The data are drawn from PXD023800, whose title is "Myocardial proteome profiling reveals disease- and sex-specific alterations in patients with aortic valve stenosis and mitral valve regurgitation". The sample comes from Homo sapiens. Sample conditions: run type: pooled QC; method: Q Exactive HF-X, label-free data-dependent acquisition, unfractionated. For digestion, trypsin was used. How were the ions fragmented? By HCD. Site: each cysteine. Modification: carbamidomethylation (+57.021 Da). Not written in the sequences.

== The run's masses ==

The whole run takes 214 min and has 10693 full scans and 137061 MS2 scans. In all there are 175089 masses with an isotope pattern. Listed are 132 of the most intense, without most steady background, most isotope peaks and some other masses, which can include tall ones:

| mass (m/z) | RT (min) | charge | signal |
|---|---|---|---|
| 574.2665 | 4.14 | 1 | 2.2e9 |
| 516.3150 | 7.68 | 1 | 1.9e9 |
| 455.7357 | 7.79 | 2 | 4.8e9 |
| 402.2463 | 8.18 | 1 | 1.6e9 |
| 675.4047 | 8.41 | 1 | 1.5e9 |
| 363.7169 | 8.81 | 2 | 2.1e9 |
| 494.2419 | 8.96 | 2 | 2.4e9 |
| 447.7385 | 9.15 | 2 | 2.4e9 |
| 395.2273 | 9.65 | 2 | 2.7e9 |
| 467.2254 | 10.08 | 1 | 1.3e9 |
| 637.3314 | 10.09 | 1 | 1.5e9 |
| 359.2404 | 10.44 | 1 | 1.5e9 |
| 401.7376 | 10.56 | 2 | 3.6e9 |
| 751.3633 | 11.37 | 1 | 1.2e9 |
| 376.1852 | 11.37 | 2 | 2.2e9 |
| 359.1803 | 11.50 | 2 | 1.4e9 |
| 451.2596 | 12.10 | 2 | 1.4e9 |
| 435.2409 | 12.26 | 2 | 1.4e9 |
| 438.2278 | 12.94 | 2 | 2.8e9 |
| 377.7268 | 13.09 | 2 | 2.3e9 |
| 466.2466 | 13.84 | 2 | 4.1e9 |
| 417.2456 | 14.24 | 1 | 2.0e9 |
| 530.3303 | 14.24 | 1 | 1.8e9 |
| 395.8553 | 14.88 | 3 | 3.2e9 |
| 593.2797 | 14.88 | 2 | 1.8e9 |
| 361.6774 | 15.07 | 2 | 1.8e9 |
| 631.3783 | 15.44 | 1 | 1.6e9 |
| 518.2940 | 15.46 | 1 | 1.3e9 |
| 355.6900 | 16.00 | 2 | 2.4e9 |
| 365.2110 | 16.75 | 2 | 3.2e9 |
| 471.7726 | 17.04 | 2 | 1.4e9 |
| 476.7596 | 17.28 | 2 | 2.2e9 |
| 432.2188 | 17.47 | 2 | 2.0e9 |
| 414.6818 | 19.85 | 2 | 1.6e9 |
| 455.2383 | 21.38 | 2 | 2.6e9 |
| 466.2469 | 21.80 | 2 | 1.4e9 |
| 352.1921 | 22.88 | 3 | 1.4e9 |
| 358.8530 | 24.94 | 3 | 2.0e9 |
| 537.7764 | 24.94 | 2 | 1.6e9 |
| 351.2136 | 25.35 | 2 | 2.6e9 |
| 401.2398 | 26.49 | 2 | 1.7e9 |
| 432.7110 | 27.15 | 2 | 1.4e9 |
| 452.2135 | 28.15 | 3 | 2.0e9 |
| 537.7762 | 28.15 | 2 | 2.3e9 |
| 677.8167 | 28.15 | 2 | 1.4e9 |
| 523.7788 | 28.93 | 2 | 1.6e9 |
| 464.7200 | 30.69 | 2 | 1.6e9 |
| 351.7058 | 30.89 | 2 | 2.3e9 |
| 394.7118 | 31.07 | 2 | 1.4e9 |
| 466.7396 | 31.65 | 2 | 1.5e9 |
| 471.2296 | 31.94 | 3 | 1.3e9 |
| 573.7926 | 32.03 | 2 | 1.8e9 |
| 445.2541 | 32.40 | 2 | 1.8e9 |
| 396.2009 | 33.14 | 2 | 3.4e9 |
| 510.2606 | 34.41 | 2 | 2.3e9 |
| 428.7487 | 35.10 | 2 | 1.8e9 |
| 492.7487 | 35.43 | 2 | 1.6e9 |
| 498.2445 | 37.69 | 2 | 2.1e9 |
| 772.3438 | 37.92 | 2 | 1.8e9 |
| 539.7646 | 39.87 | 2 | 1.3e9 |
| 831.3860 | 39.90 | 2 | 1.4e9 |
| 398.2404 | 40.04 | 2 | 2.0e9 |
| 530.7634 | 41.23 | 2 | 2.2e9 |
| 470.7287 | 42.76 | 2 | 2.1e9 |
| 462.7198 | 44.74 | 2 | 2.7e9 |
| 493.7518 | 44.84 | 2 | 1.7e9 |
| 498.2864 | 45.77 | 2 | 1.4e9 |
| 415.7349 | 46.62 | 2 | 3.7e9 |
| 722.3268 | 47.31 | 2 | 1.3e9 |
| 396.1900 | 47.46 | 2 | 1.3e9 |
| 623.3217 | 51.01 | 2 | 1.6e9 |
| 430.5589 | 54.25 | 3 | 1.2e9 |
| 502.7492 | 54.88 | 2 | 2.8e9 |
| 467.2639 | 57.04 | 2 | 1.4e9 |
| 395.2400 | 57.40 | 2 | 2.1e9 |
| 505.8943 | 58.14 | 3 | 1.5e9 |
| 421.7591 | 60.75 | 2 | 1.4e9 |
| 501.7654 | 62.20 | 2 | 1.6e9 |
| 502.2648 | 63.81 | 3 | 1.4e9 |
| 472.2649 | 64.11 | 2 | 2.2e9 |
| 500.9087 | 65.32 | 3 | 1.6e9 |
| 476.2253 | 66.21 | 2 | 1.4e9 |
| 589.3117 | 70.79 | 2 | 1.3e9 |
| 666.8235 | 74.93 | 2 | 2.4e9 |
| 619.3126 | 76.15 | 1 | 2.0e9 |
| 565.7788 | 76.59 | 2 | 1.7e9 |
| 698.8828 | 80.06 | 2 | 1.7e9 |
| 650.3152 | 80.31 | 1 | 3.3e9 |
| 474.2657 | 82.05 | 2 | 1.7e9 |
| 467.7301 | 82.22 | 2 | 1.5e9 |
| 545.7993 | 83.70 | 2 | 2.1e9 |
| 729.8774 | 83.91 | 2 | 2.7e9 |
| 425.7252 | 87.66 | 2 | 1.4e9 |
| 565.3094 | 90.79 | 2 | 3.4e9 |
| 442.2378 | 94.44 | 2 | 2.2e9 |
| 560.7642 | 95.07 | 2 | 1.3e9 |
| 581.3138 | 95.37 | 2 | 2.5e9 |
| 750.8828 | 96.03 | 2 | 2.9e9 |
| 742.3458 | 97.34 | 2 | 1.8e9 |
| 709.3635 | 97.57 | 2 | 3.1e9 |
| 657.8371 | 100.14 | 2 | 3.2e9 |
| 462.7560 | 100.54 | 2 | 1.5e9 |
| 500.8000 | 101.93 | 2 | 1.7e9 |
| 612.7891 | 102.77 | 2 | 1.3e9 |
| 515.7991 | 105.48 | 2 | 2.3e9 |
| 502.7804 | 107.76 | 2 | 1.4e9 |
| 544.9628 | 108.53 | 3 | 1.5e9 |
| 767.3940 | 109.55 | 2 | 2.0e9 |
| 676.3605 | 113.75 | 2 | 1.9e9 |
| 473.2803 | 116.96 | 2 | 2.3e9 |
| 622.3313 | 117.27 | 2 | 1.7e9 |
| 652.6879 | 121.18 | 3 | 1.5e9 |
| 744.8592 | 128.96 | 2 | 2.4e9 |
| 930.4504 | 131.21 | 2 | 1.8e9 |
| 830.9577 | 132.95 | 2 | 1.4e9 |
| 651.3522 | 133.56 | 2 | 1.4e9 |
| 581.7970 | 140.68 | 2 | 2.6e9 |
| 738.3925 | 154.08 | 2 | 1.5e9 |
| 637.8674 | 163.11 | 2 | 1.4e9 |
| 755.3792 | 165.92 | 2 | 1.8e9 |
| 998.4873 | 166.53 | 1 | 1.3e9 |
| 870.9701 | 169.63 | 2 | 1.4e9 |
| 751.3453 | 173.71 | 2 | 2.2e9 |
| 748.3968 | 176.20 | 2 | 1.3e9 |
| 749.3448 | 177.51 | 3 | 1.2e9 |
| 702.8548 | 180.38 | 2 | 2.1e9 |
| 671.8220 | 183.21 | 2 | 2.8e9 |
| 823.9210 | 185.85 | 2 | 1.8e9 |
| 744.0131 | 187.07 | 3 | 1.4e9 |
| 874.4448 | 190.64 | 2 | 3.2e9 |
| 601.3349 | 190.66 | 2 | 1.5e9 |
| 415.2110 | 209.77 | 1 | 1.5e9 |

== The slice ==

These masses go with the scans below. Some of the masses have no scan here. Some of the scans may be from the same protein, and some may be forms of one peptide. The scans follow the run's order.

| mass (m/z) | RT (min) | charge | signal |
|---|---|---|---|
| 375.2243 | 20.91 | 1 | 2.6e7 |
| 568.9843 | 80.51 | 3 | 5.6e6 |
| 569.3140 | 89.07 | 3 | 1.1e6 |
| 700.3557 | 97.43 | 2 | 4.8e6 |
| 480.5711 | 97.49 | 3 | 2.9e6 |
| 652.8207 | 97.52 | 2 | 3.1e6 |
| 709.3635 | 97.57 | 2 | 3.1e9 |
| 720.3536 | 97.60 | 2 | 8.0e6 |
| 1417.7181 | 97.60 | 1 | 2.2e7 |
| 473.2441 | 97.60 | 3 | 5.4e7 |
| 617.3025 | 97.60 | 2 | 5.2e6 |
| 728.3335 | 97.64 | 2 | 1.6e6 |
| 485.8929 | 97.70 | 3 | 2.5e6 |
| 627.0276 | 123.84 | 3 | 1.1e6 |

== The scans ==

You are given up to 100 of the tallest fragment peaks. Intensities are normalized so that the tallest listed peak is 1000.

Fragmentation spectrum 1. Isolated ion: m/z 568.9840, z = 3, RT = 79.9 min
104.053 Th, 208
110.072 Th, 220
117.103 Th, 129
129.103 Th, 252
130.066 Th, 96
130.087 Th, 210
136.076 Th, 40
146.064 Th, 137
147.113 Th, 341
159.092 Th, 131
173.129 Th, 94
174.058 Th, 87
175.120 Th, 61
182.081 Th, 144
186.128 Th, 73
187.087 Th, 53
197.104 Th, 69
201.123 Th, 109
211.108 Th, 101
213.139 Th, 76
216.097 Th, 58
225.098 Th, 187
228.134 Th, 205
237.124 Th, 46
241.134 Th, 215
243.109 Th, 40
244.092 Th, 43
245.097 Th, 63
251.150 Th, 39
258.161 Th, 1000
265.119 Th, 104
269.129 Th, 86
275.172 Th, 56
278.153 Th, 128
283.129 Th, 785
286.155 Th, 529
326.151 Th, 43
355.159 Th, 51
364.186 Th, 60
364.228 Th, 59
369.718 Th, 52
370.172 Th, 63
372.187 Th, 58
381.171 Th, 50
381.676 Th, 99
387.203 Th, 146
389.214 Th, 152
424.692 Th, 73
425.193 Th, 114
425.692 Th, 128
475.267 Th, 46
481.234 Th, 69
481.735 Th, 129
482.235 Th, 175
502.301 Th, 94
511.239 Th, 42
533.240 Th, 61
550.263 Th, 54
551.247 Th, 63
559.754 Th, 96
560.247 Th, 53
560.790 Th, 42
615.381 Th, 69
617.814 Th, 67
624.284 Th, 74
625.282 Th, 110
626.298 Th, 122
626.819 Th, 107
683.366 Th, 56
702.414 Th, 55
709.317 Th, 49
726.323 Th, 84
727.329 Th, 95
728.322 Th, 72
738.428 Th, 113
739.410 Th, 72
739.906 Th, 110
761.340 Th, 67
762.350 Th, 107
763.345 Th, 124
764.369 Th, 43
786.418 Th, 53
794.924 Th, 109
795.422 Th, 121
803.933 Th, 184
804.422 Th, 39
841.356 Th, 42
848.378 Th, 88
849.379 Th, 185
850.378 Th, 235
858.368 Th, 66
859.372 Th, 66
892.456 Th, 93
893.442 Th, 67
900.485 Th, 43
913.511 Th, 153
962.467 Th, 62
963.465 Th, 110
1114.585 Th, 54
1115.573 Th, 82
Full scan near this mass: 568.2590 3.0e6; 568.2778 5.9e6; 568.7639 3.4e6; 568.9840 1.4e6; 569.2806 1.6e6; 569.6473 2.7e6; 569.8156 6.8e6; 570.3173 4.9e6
Best candidate: VQLLHS[-18.0106]QNTSLINQK
Conf.: weak
Runners-up: VQLLHSQNT[-18.0106]SLINQK (very weak)
Localization is not certain.
Assigned peaks, taking the likeliest candidate:
mz,ion
147.11,y_1
129.10,y_1-H2O
110.07,imm(H)
130.09,y_1-NH3
228.13,b_2
389.21,y_3
795.42,y_14-NH3++ isotope
739.91,y_13++ isotope
794.92,y_14-NH3++
211.11,b_2-NH3
502.30,y_4
739.41,y_13++
615.38,y_5
617.81,y_11-NH3++
372.19,y_3-NH3
275.17,y_2
702.41,y_6
1114.59,y_10
900.49,y_8-NH3

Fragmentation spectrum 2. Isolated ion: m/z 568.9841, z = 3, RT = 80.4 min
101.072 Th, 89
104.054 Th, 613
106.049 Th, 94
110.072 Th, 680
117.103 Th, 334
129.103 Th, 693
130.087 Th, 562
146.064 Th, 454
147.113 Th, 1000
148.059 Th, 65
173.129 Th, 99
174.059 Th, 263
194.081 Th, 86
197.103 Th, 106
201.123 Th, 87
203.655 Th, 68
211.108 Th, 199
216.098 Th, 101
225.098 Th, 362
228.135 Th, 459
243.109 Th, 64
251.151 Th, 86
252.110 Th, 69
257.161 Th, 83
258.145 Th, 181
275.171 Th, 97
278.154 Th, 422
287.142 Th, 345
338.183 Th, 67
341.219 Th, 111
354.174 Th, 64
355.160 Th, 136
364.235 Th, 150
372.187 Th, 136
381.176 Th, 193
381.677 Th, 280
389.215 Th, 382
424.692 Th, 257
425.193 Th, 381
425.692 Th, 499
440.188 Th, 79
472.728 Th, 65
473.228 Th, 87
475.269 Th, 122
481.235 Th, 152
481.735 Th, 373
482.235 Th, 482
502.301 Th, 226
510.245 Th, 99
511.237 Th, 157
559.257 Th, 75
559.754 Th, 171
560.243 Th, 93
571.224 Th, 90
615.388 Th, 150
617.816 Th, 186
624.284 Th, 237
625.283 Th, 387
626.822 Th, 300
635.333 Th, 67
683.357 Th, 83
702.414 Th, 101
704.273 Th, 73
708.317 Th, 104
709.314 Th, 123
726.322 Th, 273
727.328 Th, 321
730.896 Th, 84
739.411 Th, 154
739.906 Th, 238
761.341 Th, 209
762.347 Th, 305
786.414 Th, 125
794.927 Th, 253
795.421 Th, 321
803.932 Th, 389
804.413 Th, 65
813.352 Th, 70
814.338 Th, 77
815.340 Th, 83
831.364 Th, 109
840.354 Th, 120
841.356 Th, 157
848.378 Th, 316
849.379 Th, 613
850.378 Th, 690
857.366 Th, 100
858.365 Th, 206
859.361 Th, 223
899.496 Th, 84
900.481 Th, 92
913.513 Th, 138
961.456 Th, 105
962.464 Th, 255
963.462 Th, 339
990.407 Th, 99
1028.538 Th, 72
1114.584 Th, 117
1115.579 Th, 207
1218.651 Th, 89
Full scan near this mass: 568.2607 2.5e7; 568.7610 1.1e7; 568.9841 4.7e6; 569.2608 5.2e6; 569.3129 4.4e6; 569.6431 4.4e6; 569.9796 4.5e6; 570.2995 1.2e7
Best candidate: VQLLHS[-18.0106]QNTSLINQK
Conf.: moderate
Runners-up: VQLLHSQNT[-18.0106]SLINQK (very weak)
Localization is not certain.
Assigned peaks, taking the likeliest candidate:
mz,ion
147.11,y_1
129.10,y_1-H2O
110.07,imm(H)
130.09,y_1-NH3
228.14,b_2
389.22,y_3
794.93,y_14-NH3++
739.91,y_13++ isotope
502.30,y_4
211.11,b_2-NH3
617.82,y_11-NH3++
258.15,y_2-NH3
739.41,y_13++
615.39,y_5
364.24,LLH internal
372.19,y_3-NH3
1114.58,y_10
341.22,b_3
702.41,y_6
275.17,y_2
900.48,y_8-NH3
101.07,imm(Q)
899.50,y_8-H2O
730.90,y_13-NH3++
257.16,y_2-H2O
1028.54,y_9-NH3

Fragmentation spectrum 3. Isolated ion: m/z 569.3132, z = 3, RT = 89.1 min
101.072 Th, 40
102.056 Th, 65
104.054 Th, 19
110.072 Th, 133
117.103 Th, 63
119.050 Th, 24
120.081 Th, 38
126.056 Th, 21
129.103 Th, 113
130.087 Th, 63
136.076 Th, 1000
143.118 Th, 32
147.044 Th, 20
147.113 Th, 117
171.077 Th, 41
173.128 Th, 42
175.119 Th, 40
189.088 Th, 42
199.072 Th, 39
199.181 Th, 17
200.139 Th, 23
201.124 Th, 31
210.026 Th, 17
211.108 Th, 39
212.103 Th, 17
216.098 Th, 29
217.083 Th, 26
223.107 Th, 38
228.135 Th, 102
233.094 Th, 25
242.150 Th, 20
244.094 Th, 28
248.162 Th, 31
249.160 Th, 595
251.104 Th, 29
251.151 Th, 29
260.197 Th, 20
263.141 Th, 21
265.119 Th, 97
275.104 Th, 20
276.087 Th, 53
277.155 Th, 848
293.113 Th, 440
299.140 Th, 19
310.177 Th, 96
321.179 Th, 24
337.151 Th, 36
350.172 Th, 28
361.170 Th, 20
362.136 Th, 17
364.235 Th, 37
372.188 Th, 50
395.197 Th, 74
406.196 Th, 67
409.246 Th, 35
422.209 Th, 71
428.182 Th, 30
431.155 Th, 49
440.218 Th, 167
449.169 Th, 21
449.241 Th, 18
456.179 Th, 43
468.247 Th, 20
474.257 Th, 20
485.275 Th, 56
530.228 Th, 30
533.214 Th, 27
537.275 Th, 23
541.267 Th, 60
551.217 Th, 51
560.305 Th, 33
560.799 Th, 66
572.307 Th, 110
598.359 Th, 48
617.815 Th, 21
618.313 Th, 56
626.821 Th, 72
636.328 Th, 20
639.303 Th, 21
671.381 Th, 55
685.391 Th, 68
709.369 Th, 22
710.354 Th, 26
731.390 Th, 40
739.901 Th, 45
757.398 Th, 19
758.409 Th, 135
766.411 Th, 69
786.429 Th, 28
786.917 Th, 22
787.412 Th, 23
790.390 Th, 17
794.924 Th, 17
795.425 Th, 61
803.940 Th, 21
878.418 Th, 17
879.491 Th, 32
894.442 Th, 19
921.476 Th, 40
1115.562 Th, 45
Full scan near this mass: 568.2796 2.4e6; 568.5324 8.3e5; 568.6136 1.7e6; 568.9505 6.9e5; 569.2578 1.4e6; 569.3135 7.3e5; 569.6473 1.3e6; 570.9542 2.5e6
Best candidate: VQLLHSQNTSLIN[-17.0265]QK
Conf.: weak
Runners-up: VQLLHSQNTSLINQ[-17.0265]K (very weak)
Localization is not certain.
Assigned peaks, taking the likeliest candidate:
mz,ion
110.07,imm(H)
147.11,y_1
129.10,y_1-H2O
228.14,b_2
626.82,y_11++
685.39,y_6
130.09,y_1-NH3
795.43,y_14-NH3++
618.31,y_11-NH3++
485.28,y_4
372.19,y_3
598.36,y_5
739.90,y_13++
1115.56,y_10
731.39,y_13-NH3++
101.07,imm(Q)
211.11,b_2-NH3
786.43,y_7
200.14,a_2
803.94,y_14++
617.82,y_11-H2O++
468.25,y_4-NH3
794.92,y_14-H2O++

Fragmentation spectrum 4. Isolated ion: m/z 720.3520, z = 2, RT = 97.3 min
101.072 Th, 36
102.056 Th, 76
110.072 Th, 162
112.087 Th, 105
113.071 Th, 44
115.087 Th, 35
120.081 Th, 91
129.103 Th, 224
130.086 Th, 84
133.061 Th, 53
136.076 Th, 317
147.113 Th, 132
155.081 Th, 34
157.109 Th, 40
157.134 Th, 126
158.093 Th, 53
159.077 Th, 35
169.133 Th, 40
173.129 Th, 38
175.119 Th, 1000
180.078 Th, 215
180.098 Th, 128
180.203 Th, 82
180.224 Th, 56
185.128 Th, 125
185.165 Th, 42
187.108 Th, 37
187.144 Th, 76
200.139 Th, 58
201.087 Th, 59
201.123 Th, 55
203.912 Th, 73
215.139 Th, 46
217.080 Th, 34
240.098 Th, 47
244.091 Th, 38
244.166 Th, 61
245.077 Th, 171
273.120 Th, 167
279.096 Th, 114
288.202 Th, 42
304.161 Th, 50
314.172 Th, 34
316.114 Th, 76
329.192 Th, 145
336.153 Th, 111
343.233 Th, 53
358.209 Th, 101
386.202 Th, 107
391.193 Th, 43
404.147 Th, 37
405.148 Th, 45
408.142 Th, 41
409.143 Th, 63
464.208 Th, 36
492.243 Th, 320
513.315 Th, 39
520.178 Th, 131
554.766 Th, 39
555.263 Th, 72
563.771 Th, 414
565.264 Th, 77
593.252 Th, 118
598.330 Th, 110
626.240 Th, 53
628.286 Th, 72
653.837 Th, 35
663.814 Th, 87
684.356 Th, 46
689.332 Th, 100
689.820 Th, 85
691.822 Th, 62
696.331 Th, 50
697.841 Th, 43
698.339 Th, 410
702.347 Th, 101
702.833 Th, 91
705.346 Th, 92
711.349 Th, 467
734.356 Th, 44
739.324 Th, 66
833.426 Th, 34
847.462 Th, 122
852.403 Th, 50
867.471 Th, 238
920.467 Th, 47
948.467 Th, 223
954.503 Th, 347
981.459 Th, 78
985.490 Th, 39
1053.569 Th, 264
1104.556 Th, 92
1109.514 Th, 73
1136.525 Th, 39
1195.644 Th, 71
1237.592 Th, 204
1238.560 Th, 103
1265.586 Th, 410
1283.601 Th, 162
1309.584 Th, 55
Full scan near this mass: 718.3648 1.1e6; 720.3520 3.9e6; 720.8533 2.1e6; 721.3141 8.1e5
Best candidate: LAEQELIETSER and a sodium ion in place of a proton (+21.982 Da), position not fixed by the fragments
Conf.: strong
Assigned peaks:
mz,ion
175.12,y_1
711.35,parent-H2O++
1265.59,b_11
492.24,y_4
948.47,b_8
1237.59,a_11
157.13,a_2
185.13,b_2
847.46,y_7
593.25,b_5
336.15,b_3
112.09,imm(R-NH3)
1238.56,y_10-NH3
1104.56,y_9
663.81,y_11++
102.06,imm(E)
628.29,y_10++
1309.58,y_11-NH3
158.09,y_1-NH3
304.16,y_2
920.47,a_8
734.36,y_6
391.19,y_3
157.11,y_1-H2O
1136.53,b_10
101.07,imm(Q)
464.21,b_4

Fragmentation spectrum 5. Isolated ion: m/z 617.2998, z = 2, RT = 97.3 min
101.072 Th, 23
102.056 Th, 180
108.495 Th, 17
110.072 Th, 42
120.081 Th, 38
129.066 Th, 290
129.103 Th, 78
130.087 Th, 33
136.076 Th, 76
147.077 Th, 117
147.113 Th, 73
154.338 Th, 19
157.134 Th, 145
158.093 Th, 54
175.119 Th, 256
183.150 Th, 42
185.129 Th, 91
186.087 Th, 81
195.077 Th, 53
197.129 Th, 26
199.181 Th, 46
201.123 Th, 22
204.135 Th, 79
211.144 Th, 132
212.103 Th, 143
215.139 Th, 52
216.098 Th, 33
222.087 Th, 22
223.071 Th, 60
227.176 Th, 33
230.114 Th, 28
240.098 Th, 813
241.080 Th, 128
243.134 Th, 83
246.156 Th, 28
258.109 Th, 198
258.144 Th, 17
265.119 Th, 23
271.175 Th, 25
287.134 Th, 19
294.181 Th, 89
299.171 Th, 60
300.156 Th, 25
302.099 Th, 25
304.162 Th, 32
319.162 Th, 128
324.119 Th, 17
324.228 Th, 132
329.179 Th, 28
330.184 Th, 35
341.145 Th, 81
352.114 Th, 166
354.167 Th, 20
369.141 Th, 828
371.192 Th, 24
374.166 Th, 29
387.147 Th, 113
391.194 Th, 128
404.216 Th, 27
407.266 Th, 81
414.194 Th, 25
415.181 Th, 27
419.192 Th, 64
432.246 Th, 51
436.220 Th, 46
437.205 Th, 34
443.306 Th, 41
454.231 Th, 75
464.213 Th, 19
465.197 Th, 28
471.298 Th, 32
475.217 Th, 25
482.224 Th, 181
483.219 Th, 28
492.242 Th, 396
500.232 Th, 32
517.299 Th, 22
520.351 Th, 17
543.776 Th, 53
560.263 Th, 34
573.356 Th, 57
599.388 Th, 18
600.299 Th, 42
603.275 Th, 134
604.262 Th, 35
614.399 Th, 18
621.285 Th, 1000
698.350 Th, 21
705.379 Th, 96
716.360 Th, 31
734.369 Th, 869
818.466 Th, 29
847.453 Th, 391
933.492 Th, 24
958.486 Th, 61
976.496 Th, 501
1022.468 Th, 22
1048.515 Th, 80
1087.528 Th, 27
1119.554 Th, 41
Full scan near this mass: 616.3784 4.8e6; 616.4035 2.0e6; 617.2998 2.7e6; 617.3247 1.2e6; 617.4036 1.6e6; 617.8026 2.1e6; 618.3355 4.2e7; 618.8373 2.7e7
Relative to scan 4, the neutral mass is about 206.10 Da lighter. The two peak together, so the shorter may have broken off the longer in the ion source. The peaks in common include that scan's y_1, y_2, y_3, y_4, y_6 and y_7. Shifted by that mass: that scan's b_4 to 258.11 (b_2 here), b_5 to 387.15 (b_3 here).
Best candidate: EQELIETSER
Conf.: very strong
Assigned peaks:
mz,ion
621.29,y_5
734.37,y_6
369.14,b_3-H2O
240.10,b_2-H2O
976.50,y_8
492.24,y_4
847.45,y_7
175.12,y_1
258.11,b_2
482.22,b_4-H2O
102.06,a_1
603.28,y_5-H2O
241.08,b_2-NH3
391.19,y_3
387.15,b_3
243.13,EL internal
958.49,y_8-H2O
158.09,y_1-NH3
543.78,y_9-H2O++
215.14,EL-CO internal
199.18,LI-CO internal
604.26,y_5-NH3
227.18,LI internal
500.23,b_4
304.16,y_2
716.36,y_6-H2O
374.17,y_3-NH3
230.11,a_2
1087.53,y_9-NH3
475.22,y_4-NH3
371.19,QEL internal
101.07,imm(Q)
287.13,y_2-NH3

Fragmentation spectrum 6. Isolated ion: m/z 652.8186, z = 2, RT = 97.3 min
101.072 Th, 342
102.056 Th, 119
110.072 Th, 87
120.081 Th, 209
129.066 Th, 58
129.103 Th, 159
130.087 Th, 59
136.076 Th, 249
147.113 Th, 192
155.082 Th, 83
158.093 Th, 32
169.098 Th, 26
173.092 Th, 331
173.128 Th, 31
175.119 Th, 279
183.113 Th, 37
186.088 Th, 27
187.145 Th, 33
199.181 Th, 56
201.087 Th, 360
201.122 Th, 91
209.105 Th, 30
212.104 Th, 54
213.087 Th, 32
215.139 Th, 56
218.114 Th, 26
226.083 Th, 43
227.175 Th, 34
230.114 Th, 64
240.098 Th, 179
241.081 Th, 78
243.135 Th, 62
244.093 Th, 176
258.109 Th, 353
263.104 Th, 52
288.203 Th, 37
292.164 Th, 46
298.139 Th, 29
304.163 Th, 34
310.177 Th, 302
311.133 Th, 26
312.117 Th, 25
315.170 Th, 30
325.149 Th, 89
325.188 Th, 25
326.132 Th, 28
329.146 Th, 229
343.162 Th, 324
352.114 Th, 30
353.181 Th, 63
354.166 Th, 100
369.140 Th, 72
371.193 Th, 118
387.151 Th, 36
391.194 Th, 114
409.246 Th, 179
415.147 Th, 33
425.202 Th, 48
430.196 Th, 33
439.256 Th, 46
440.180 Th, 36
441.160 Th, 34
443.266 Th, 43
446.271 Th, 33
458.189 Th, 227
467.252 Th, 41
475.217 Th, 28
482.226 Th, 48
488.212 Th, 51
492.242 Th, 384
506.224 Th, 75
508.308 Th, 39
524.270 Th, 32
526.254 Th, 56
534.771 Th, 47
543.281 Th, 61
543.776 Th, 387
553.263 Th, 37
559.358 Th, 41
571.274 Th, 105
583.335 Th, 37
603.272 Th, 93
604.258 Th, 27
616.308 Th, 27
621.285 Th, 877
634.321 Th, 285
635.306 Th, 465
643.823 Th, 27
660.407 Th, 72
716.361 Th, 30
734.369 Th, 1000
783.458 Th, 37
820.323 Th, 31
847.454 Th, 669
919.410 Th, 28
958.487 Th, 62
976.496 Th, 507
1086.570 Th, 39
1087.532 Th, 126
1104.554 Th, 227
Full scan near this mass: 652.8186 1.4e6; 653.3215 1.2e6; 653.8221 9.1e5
Relative to scan 5, this peptide measures about 71.04 Da heavier. Recurring here: that scan's y_1, y_2, y_3, y_4, y_5, y_6, y_7 and y_8. Moved by the same mass: scan 5's b_2 to 329.15 (b_3 here), b_3 to 458.19 (b_4 here), b_4 to 571.27 (b_5 here).
Best candidate: AEQELIETSER
Conf.: very strong
Assigned peaks:
mz,ion
734.37,y_6
621.29,y_5
847.45,y_7
976.50,y_8
543.78,y_9-H2O++
492.24,y_4
201.09,b_2
258.11,EQ internal
101.07,imm(Q)
173.09,a_2
175.12,y_1
329.15,b_3
458.19,b_4
1104.55,y_9
240.10,EQ-H2O internal
1087.53,y_9-NH3
102.06,imm(E)
371.19,QEL internal
391.19,y_3
571.27,b_5
603.27,y_5-H2O
369.14,EQE-H2O internal
230.11,EQ-CO internal
353.18,QEL-H2O internal
243.14,EL internal
958.49,y_8-H2O
543.28,a_5
215.14,EL-CO internal
199.18,LI-CO internal
553.26,b_5-H2O
387.15,EQE internal
440.18,b_4-H2O
441.16,b_4-NH3
304.16,y_2
227.18,LI internal
430.20,a_4
158.09,y_1-NH3
716.36,y_6-H2O
475.22,y_4-NH3
604.26,y_5-NH3
311.13,b_3-H2O
312.12,b_3-NH3

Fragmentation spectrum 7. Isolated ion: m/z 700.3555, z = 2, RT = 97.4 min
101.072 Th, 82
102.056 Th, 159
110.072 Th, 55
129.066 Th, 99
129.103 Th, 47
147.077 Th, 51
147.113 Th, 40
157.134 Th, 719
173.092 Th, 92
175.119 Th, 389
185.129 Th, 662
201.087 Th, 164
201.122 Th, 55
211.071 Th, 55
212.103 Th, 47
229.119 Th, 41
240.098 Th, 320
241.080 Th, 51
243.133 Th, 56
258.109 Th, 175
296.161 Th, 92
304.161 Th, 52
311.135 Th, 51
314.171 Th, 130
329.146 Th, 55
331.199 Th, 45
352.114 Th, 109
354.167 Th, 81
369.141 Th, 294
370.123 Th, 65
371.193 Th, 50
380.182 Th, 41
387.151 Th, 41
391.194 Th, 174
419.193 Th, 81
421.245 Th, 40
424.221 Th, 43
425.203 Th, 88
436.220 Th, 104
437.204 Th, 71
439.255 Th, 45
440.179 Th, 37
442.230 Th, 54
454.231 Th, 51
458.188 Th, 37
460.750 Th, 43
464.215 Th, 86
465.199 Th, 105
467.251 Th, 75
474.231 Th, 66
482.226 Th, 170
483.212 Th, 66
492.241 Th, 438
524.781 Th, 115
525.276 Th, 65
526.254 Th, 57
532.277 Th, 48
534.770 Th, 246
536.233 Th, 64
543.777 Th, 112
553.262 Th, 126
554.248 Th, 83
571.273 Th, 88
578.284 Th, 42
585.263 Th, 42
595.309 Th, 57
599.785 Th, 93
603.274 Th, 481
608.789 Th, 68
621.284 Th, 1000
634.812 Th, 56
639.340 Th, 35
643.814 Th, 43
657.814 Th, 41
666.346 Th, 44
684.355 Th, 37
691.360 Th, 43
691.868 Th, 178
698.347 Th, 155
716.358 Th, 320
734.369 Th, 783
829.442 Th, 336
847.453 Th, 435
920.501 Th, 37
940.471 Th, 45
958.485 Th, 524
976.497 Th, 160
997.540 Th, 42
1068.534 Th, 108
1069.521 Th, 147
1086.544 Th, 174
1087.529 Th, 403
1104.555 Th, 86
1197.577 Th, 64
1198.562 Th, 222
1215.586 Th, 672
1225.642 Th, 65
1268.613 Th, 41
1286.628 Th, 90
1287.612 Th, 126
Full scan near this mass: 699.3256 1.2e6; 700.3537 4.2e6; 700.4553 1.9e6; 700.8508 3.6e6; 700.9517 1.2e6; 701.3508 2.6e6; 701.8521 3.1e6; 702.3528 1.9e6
Compared with scan 4, this peptide measures about 39.99 Da lighter. Shared peaks include that scan's b_2, y_1, y_2, y_3 and y_4. Moved by the same mass, divided by the ion's charge: scan 4's y_11++ to 643.81.
Best candidate: LAEQELIE[-18.0106]TSER
Conf.: moderate
Runners-up: LAEQELIET[-18.0106]SER (very weak)
Localization is not certain.
Assigned peaks, taking the likeliest candidate:
mz,ion
157.13,a_2
1215.59,y_10
185.13,b_2
958.49,y_8
603.27,y_5
492.24,y_4
175.12,y_1
829.44,y_7
716.36,y_6
240.10,EQ-H2O internal
369.14,EQE-H2O internal
534.77,y_9-H2O++
1198.56,y_10-NH3
258.11,EQ internal
1086.54,y_9
391.19,y_3
201.09,AE internal
102.06,imm(E)
698.35,y_6-H2O
1069.52,y_9-NH3
314.17,b_3
553.26,b_5-H2O
543.78,y_9++
1068.53,y_9-H2O
599.79,y_10-NH3++
296.16,b_3-H2O
173.09,AE-CO internal
1286.63,y_11
571.27,b_5
425.20,b_4-NH3
554.25,b_5-NH3
101.07,imm(Q)
467.25,ELIE[-18.0106] internal
474.23,y_4-H2O
1197.58,y_10-H2O
634.81,y_11-H2O++
243.13,EL internal
329.15,AEQ internal
442.23,b_4
304.16,y_2
311.14,AEQ-H2O internal
371.19,QEL internal
439.26,LIE[-18.0106]T internal
940.47,y_8-H2O
666.35,b_6-H2O
643.81,y_11++
424.22,b_4-H2O
585.26,y_5-H2O
387.15,EQE internal
1268.61,y_11-H2O
458.19,AEQE internal
684.36,b_6

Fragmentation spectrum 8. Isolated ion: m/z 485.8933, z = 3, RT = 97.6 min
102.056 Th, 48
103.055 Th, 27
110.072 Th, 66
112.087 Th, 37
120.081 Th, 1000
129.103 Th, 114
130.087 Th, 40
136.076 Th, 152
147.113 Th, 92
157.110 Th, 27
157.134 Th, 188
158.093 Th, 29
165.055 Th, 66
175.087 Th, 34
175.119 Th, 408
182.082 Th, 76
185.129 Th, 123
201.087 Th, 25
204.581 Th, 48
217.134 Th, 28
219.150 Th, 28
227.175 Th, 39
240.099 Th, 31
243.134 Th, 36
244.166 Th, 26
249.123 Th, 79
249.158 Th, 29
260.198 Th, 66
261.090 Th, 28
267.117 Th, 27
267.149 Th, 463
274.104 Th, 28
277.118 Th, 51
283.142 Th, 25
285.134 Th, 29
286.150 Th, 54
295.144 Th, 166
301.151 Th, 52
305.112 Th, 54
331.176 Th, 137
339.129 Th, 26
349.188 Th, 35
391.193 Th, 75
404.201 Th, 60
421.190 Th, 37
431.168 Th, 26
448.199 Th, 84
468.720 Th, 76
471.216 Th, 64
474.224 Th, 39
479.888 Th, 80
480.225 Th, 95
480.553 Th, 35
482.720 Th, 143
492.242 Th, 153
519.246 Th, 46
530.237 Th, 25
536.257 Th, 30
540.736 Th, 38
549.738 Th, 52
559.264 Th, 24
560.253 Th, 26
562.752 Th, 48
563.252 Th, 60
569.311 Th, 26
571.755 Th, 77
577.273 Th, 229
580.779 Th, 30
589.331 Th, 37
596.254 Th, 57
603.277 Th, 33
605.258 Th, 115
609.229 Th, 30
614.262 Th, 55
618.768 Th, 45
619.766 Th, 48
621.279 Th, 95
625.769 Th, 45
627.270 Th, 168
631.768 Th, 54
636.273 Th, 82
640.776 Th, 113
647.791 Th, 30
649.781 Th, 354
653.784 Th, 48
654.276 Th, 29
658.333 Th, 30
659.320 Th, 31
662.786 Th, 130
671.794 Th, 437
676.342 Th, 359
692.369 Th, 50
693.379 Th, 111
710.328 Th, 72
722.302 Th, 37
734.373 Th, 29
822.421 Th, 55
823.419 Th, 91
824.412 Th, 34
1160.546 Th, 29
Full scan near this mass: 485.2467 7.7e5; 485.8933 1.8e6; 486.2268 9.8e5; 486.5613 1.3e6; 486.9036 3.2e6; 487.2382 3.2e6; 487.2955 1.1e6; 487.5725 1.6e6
Relative to scan 4, this peptide measures about 15.97 Da heavier. Recurring here: scan 4's b_2, y_1, y_3, y_4 and y_6. Moved by the same mass, divided by the ion's charge: that scan's b_5 to 609.23, y_10++ to 636.27, y_11++ to 671.79.
Best candidate: LAEQELIETSER plus a calcium ion in place of two protons (+37.947 Da), site not determined
Conf.: strong
Assigned peaks:
mz,ion
671.79,y_11++
175.12,y_1
157.13,a_2
627.27,y_10-H2O++
492.24,y_4
662.79,y_11-H2O++
185.13,b_2
480.23,parent-NH3+++
621.28,y_5
448.20,y_11+++
636.27,y_10++
479.89,parent-H2O+++
571.76,y_9++
391.19,y_3
563.25,y_9-H2O++ isotope
286.15,y_2-H2O
102.06,imm(E)
562.75,y_9-H2O++
474.22,y_4-H2O
112.09,imm(R-NH3)
722.30,b_6
603.28,y_5-H2O
609.23,b_5
158.09,y_1-NH3
734.37,y_6
157.11,y_1-H2O

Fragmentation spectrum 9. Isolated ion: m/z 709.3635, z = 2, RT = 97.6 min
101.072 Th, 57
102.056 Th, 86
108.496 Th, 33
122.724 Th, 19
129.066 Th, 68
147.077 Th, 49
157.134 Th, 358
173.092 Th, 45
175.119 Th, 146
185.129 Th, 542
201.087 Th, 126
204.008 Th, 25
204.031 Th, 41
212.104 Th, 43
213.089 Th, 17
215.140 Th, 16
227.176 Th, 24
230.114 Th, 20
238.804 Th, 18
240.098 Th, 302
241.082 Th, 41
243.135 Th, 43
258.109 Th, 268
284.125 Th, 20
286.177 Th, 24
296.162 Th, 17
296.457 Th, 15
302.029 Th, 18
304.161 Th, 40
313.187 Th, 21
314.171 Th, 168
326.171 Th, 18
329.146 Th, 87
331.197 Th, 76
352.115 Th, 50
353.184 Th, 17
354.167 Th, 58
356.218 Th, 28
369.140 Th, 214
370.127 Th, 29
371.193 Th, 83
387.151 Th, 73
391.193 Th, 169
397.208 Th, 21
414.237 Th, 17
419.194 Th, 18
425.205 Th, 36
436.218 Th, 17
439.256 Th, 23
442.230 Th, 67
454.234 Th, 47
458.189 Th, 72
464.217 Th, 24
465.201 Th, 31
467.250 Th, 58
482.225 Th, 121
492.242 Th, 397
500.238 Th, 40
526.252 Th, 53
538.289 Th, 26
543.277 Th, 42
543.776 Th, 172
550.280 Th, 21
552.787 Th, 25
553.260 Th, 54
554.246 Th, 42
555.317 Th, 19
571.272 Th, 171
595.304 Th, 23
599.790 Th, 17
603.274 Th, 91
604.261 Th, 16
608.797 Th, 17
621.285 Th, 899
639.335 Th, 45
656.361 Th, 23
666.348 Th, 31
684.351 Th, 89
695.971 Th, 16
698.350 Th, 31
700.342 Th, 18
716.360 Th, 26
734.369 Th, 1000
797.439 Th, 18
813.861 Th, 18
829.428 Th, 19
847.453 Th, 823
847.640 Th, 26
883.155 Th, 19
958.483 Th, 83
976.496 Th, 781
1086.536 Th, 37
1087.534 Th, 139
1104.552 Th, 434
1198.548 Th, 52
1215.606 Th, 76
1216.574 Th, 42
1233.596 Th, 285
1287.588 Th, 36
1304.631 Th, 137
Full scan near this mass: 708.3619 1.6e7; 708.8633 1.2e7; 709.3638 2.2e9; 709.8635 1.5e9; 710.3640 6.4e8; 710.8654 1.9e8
Against scan 4, the neutral mass is about 21.98 Da lighter. The peaks in common include scan 4's b_2, y_1, y_2, y_3, y_4, y_6, y_7 and y_9. Moved by the same mass: scan 4's b_3 to 314.17, b_4 to 442.23, b_5 to 571.27.
Best candidate: LAEQELIETSER
Conf.: very strong
Assigned peaks:
mz,ion
734.37,y_6
621.29,y_5
847.45,y_7
976.50,y_8
185.13,b_2
1104.55,y_9
492.24,y_4
157.13,a_2
240.10,EQ-H2O internal
1233.60,y_10
258.11,EQ internal
369.14,EQE-H2O internal
543.78,y_9-H2O++
571.27,b_5
391.19,y_3
314.17,b_3
175.12,y_1
1087.53,y_9-NH3
1304.63,y_11
201.09,AE internal
603.27,y_5-H2O
684.35,b_6
329.15,AEQ internal
102.06,imm(E)
958.48,y_8-H2O
371.19,QEL internal
387.15,EQE internal
458.19,AEQE internal
442.23,b_4
101.07,imm(Q)
553.26,b_5-H2O
173.09,AE-CO internal
243.14,EL internal
1216.57,y_10-NH3
543.28,a_5
554.25,b_5-NH3
304.16,y_2
500.24,EQEL internal
1086.54,y_9-H2O
425.21,b_4-NH3
666.35,b_6-H2O
356.22,ELI internal
716.36,y_6-H2O
286.18,a_3
227.18,LI internal
656.36,a_6
230.11,EQ-CO internal
797.44,b_7
296.16,b_3-H2O
353.18,QEL-H2O internal
414.24,a_4
604.26,y_5-NH3
215.14,EL-CO internal

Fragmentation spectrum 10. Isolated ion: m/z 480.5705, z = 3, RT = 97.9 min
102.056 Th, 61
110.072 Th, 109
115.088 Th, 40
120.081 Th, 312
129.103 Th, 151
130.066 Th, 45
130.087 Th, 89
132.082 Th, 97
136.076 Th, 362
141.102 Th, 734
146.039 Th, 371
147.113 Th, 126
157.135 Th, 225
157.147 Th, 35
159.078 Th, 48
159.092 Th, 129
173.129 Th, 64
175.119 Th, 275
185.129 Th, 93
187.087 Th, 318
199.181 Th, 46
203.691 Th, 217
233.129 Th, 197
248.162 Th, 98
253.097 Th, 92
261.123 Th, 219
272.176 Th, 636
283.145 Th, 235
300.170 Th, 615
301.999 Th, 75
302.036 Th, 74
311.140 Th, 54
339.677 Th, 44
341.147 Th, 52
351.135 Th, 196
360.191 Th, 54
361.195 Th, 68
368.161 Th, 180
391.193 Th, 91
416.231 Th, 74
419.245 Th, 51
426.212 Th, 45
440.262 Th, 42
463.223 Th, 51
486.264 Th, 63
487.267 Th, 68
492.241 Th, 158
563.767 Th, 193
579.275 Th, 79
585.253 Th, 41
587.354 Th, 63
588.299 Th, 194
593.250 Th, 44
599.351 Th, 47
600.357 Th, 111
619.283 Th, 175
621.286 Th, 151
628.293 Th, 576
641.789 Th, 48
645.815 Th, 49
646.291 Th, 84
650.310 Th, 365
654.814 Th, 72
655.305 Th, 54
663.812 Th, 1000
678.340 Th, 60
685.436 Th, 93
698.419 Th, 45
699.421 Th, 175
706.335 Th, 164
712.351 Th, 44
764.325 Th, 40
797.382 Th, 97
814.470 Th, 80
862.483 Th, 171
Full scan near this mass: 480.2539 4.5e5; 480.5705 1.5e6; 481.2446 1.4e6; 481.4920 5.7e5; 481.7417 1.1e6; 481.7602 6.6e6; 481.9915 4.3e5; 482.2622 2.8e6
The same neutral mass as scan 4, at another charge. A modification may sit on another residue here, which would move the fragments between the two sites. The peaks in common include scan 4's b_2, b_5, y_1, y_3, y_4, y_10++ and y_11++.
Best candidate: LAEQELIETSER, carrying a sodium ion in place of a proton (+21.982 Da) at an undetermined site
Conf.: strong
Assigned peaks:
mz,ion
663.81,y_11++
628.29,y_10++
175.12,y_1
157.14,a_2
563.77,y_9++
619.28,y_10-H2O++
706.34,b_6
492.24,y_4
621.29,y_5
185.13,b_2
391.19,y_3
102.06,imm(E)
678.34,a_6
655.31,y_11-NH3++
311.14,y_5++
593.25,b_5

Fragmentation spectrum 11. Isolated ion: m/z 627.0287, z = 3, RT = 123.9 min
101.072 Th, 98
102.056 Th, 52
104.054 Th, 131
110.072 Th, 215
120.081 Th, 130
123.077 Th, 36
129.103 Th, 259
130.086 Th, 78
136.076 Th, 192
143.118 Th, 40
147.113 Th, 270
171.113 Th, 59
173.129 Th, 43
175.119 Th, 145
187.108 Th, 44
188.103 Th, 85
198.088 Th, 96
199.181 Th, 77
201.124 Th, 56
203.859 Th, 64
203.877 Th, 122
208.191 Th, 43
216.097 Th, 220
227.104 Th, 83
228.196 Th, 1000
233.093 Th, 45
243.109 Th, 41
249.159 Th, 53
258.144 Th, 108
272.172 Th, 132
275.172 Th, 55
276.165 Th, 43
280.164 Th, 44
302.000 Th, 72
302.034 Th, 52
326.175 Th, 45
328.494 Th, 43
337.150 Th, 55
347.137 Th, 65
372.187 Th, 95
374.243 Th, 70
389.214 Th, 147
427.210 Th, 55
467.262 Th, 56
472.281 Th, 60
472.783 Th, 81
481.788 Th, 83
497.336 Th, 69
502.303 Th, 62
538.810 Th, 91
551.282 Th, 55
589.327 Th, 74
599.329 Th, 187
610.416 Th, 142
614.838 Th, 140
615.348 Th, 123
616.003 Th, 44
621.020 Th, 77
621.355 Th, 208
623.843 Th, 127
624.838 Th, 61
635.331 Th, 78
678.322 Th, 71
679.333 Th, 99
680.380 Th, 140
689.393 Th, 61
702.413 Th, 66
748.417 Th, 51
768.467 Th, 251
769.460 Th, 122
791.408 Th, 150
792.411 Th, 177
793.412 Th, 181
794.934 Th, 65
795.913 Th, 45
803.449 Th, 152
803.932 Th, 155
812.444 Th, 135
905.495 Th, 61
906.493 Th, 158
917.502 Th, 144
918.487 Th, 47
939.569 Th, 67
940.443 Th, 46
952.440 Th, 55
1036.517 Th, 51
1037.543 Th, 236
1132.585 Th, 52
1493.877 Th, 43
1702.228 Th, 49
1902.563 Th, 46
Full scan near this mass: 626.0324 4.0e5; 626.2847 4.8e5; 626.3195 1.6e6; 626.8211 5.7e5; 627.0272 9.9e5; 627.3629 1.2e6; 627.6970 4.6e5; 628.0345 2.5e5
Best candidate: RVQLLHSQNTSLINQK
Conf.: strong
Assigned peaks:
mz,ion
147.11,y_1
129.10,y_1-H2O
110.07,imm(H)
621.36,parent-NH3+++
803.93,y_14-NH3++
803.45,y_7
389.21,y_3
917.50,y_8
610.42,b_5
680.38,b_12-H2O++
812.44,y_14++
623.84,b_11-H2O++
258.14,y_2-NH3
101.07,imm(Q)
372.19,y_3-NH3
538.81,b_9++
481.79,b_8++
472.78,b_8-H2O++
635.33,y_11++
130.09,y_1-NH3
621.02,parent-H2O+++
589.33,b_10++
702.41,y_6
502.30,y_4
689.39,b_12++
275.17,y_2
249.16,b_4++
1132.59,y_10
748.42,y_13++

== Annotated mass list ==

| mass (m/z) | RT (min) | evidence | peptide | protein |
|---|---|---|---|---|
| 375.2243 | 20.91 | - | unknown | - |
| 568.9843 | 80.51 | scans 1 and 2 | VQLLHS[-18.0106]QNTSLINQK (uncertain) | MYH7 (or a close relative), if the peptide is right |
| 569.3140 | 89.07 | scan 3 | VQLLHSQNTSLIN[-17.0265]QK (only a guess) | MYH7 (or a close relative), if the peptide is right |
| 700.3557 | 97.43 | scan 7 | LAEQELIE[-18.0106]TSER (site uncertain) | MYH7 (or a close relative) |
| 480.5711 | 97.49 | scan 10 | LAEQELIETSER + a sodium ion in place of a proton (+21.982 Da) (site open) | MYH7 (or a close relative) |
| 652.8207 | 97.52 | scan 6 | AEQELIETSER | MYH7 (or a close relative) |
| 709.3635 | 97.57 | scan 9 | LAEQELIETSER | MYH7 (or a close relative) |
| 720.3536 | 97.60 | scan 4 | LAEQELIETSER + a sodium ion in place of a proton (+21.982 Da) (site open) | MYH7 (or a close relative) |
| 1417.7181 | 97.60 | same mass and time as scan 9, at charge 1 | LAEQELIETSER | MYH7 (or a close relative) |
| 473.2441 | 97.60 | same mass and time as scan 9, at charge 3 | LAEQELIETSER | MYH7 (or a close relative) |
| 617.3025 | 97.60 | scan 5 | EQELIETSER | MYH7 (or a close relative) |
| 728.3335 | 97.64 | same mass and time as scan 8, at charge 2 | LAEQELIETSER with a calcium ion in place of two protons (+37.947 Da) (unlocalised) | MYH7 (or a close relative) |
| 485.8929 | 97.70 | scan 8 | LAEQELIETSER and a calcium ion in place of two protons (+37.947 Da), position not fixed by the fragments | MYH7 (or a close relative) |
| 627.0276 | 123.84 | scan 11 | RVQLLHSQNTSLINQK | MYH7 (or a close relative) |

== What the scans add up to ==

- Scans 1, 4, 5, 6, 7, 8, 9, 10 and 11: 5 peptides of Myosin-7 (MYH7, P12883). These scans cover residues 1701-1727 of its 1935 residues. Each could also come from a close relative. Scans 2 and 3 may belong here too.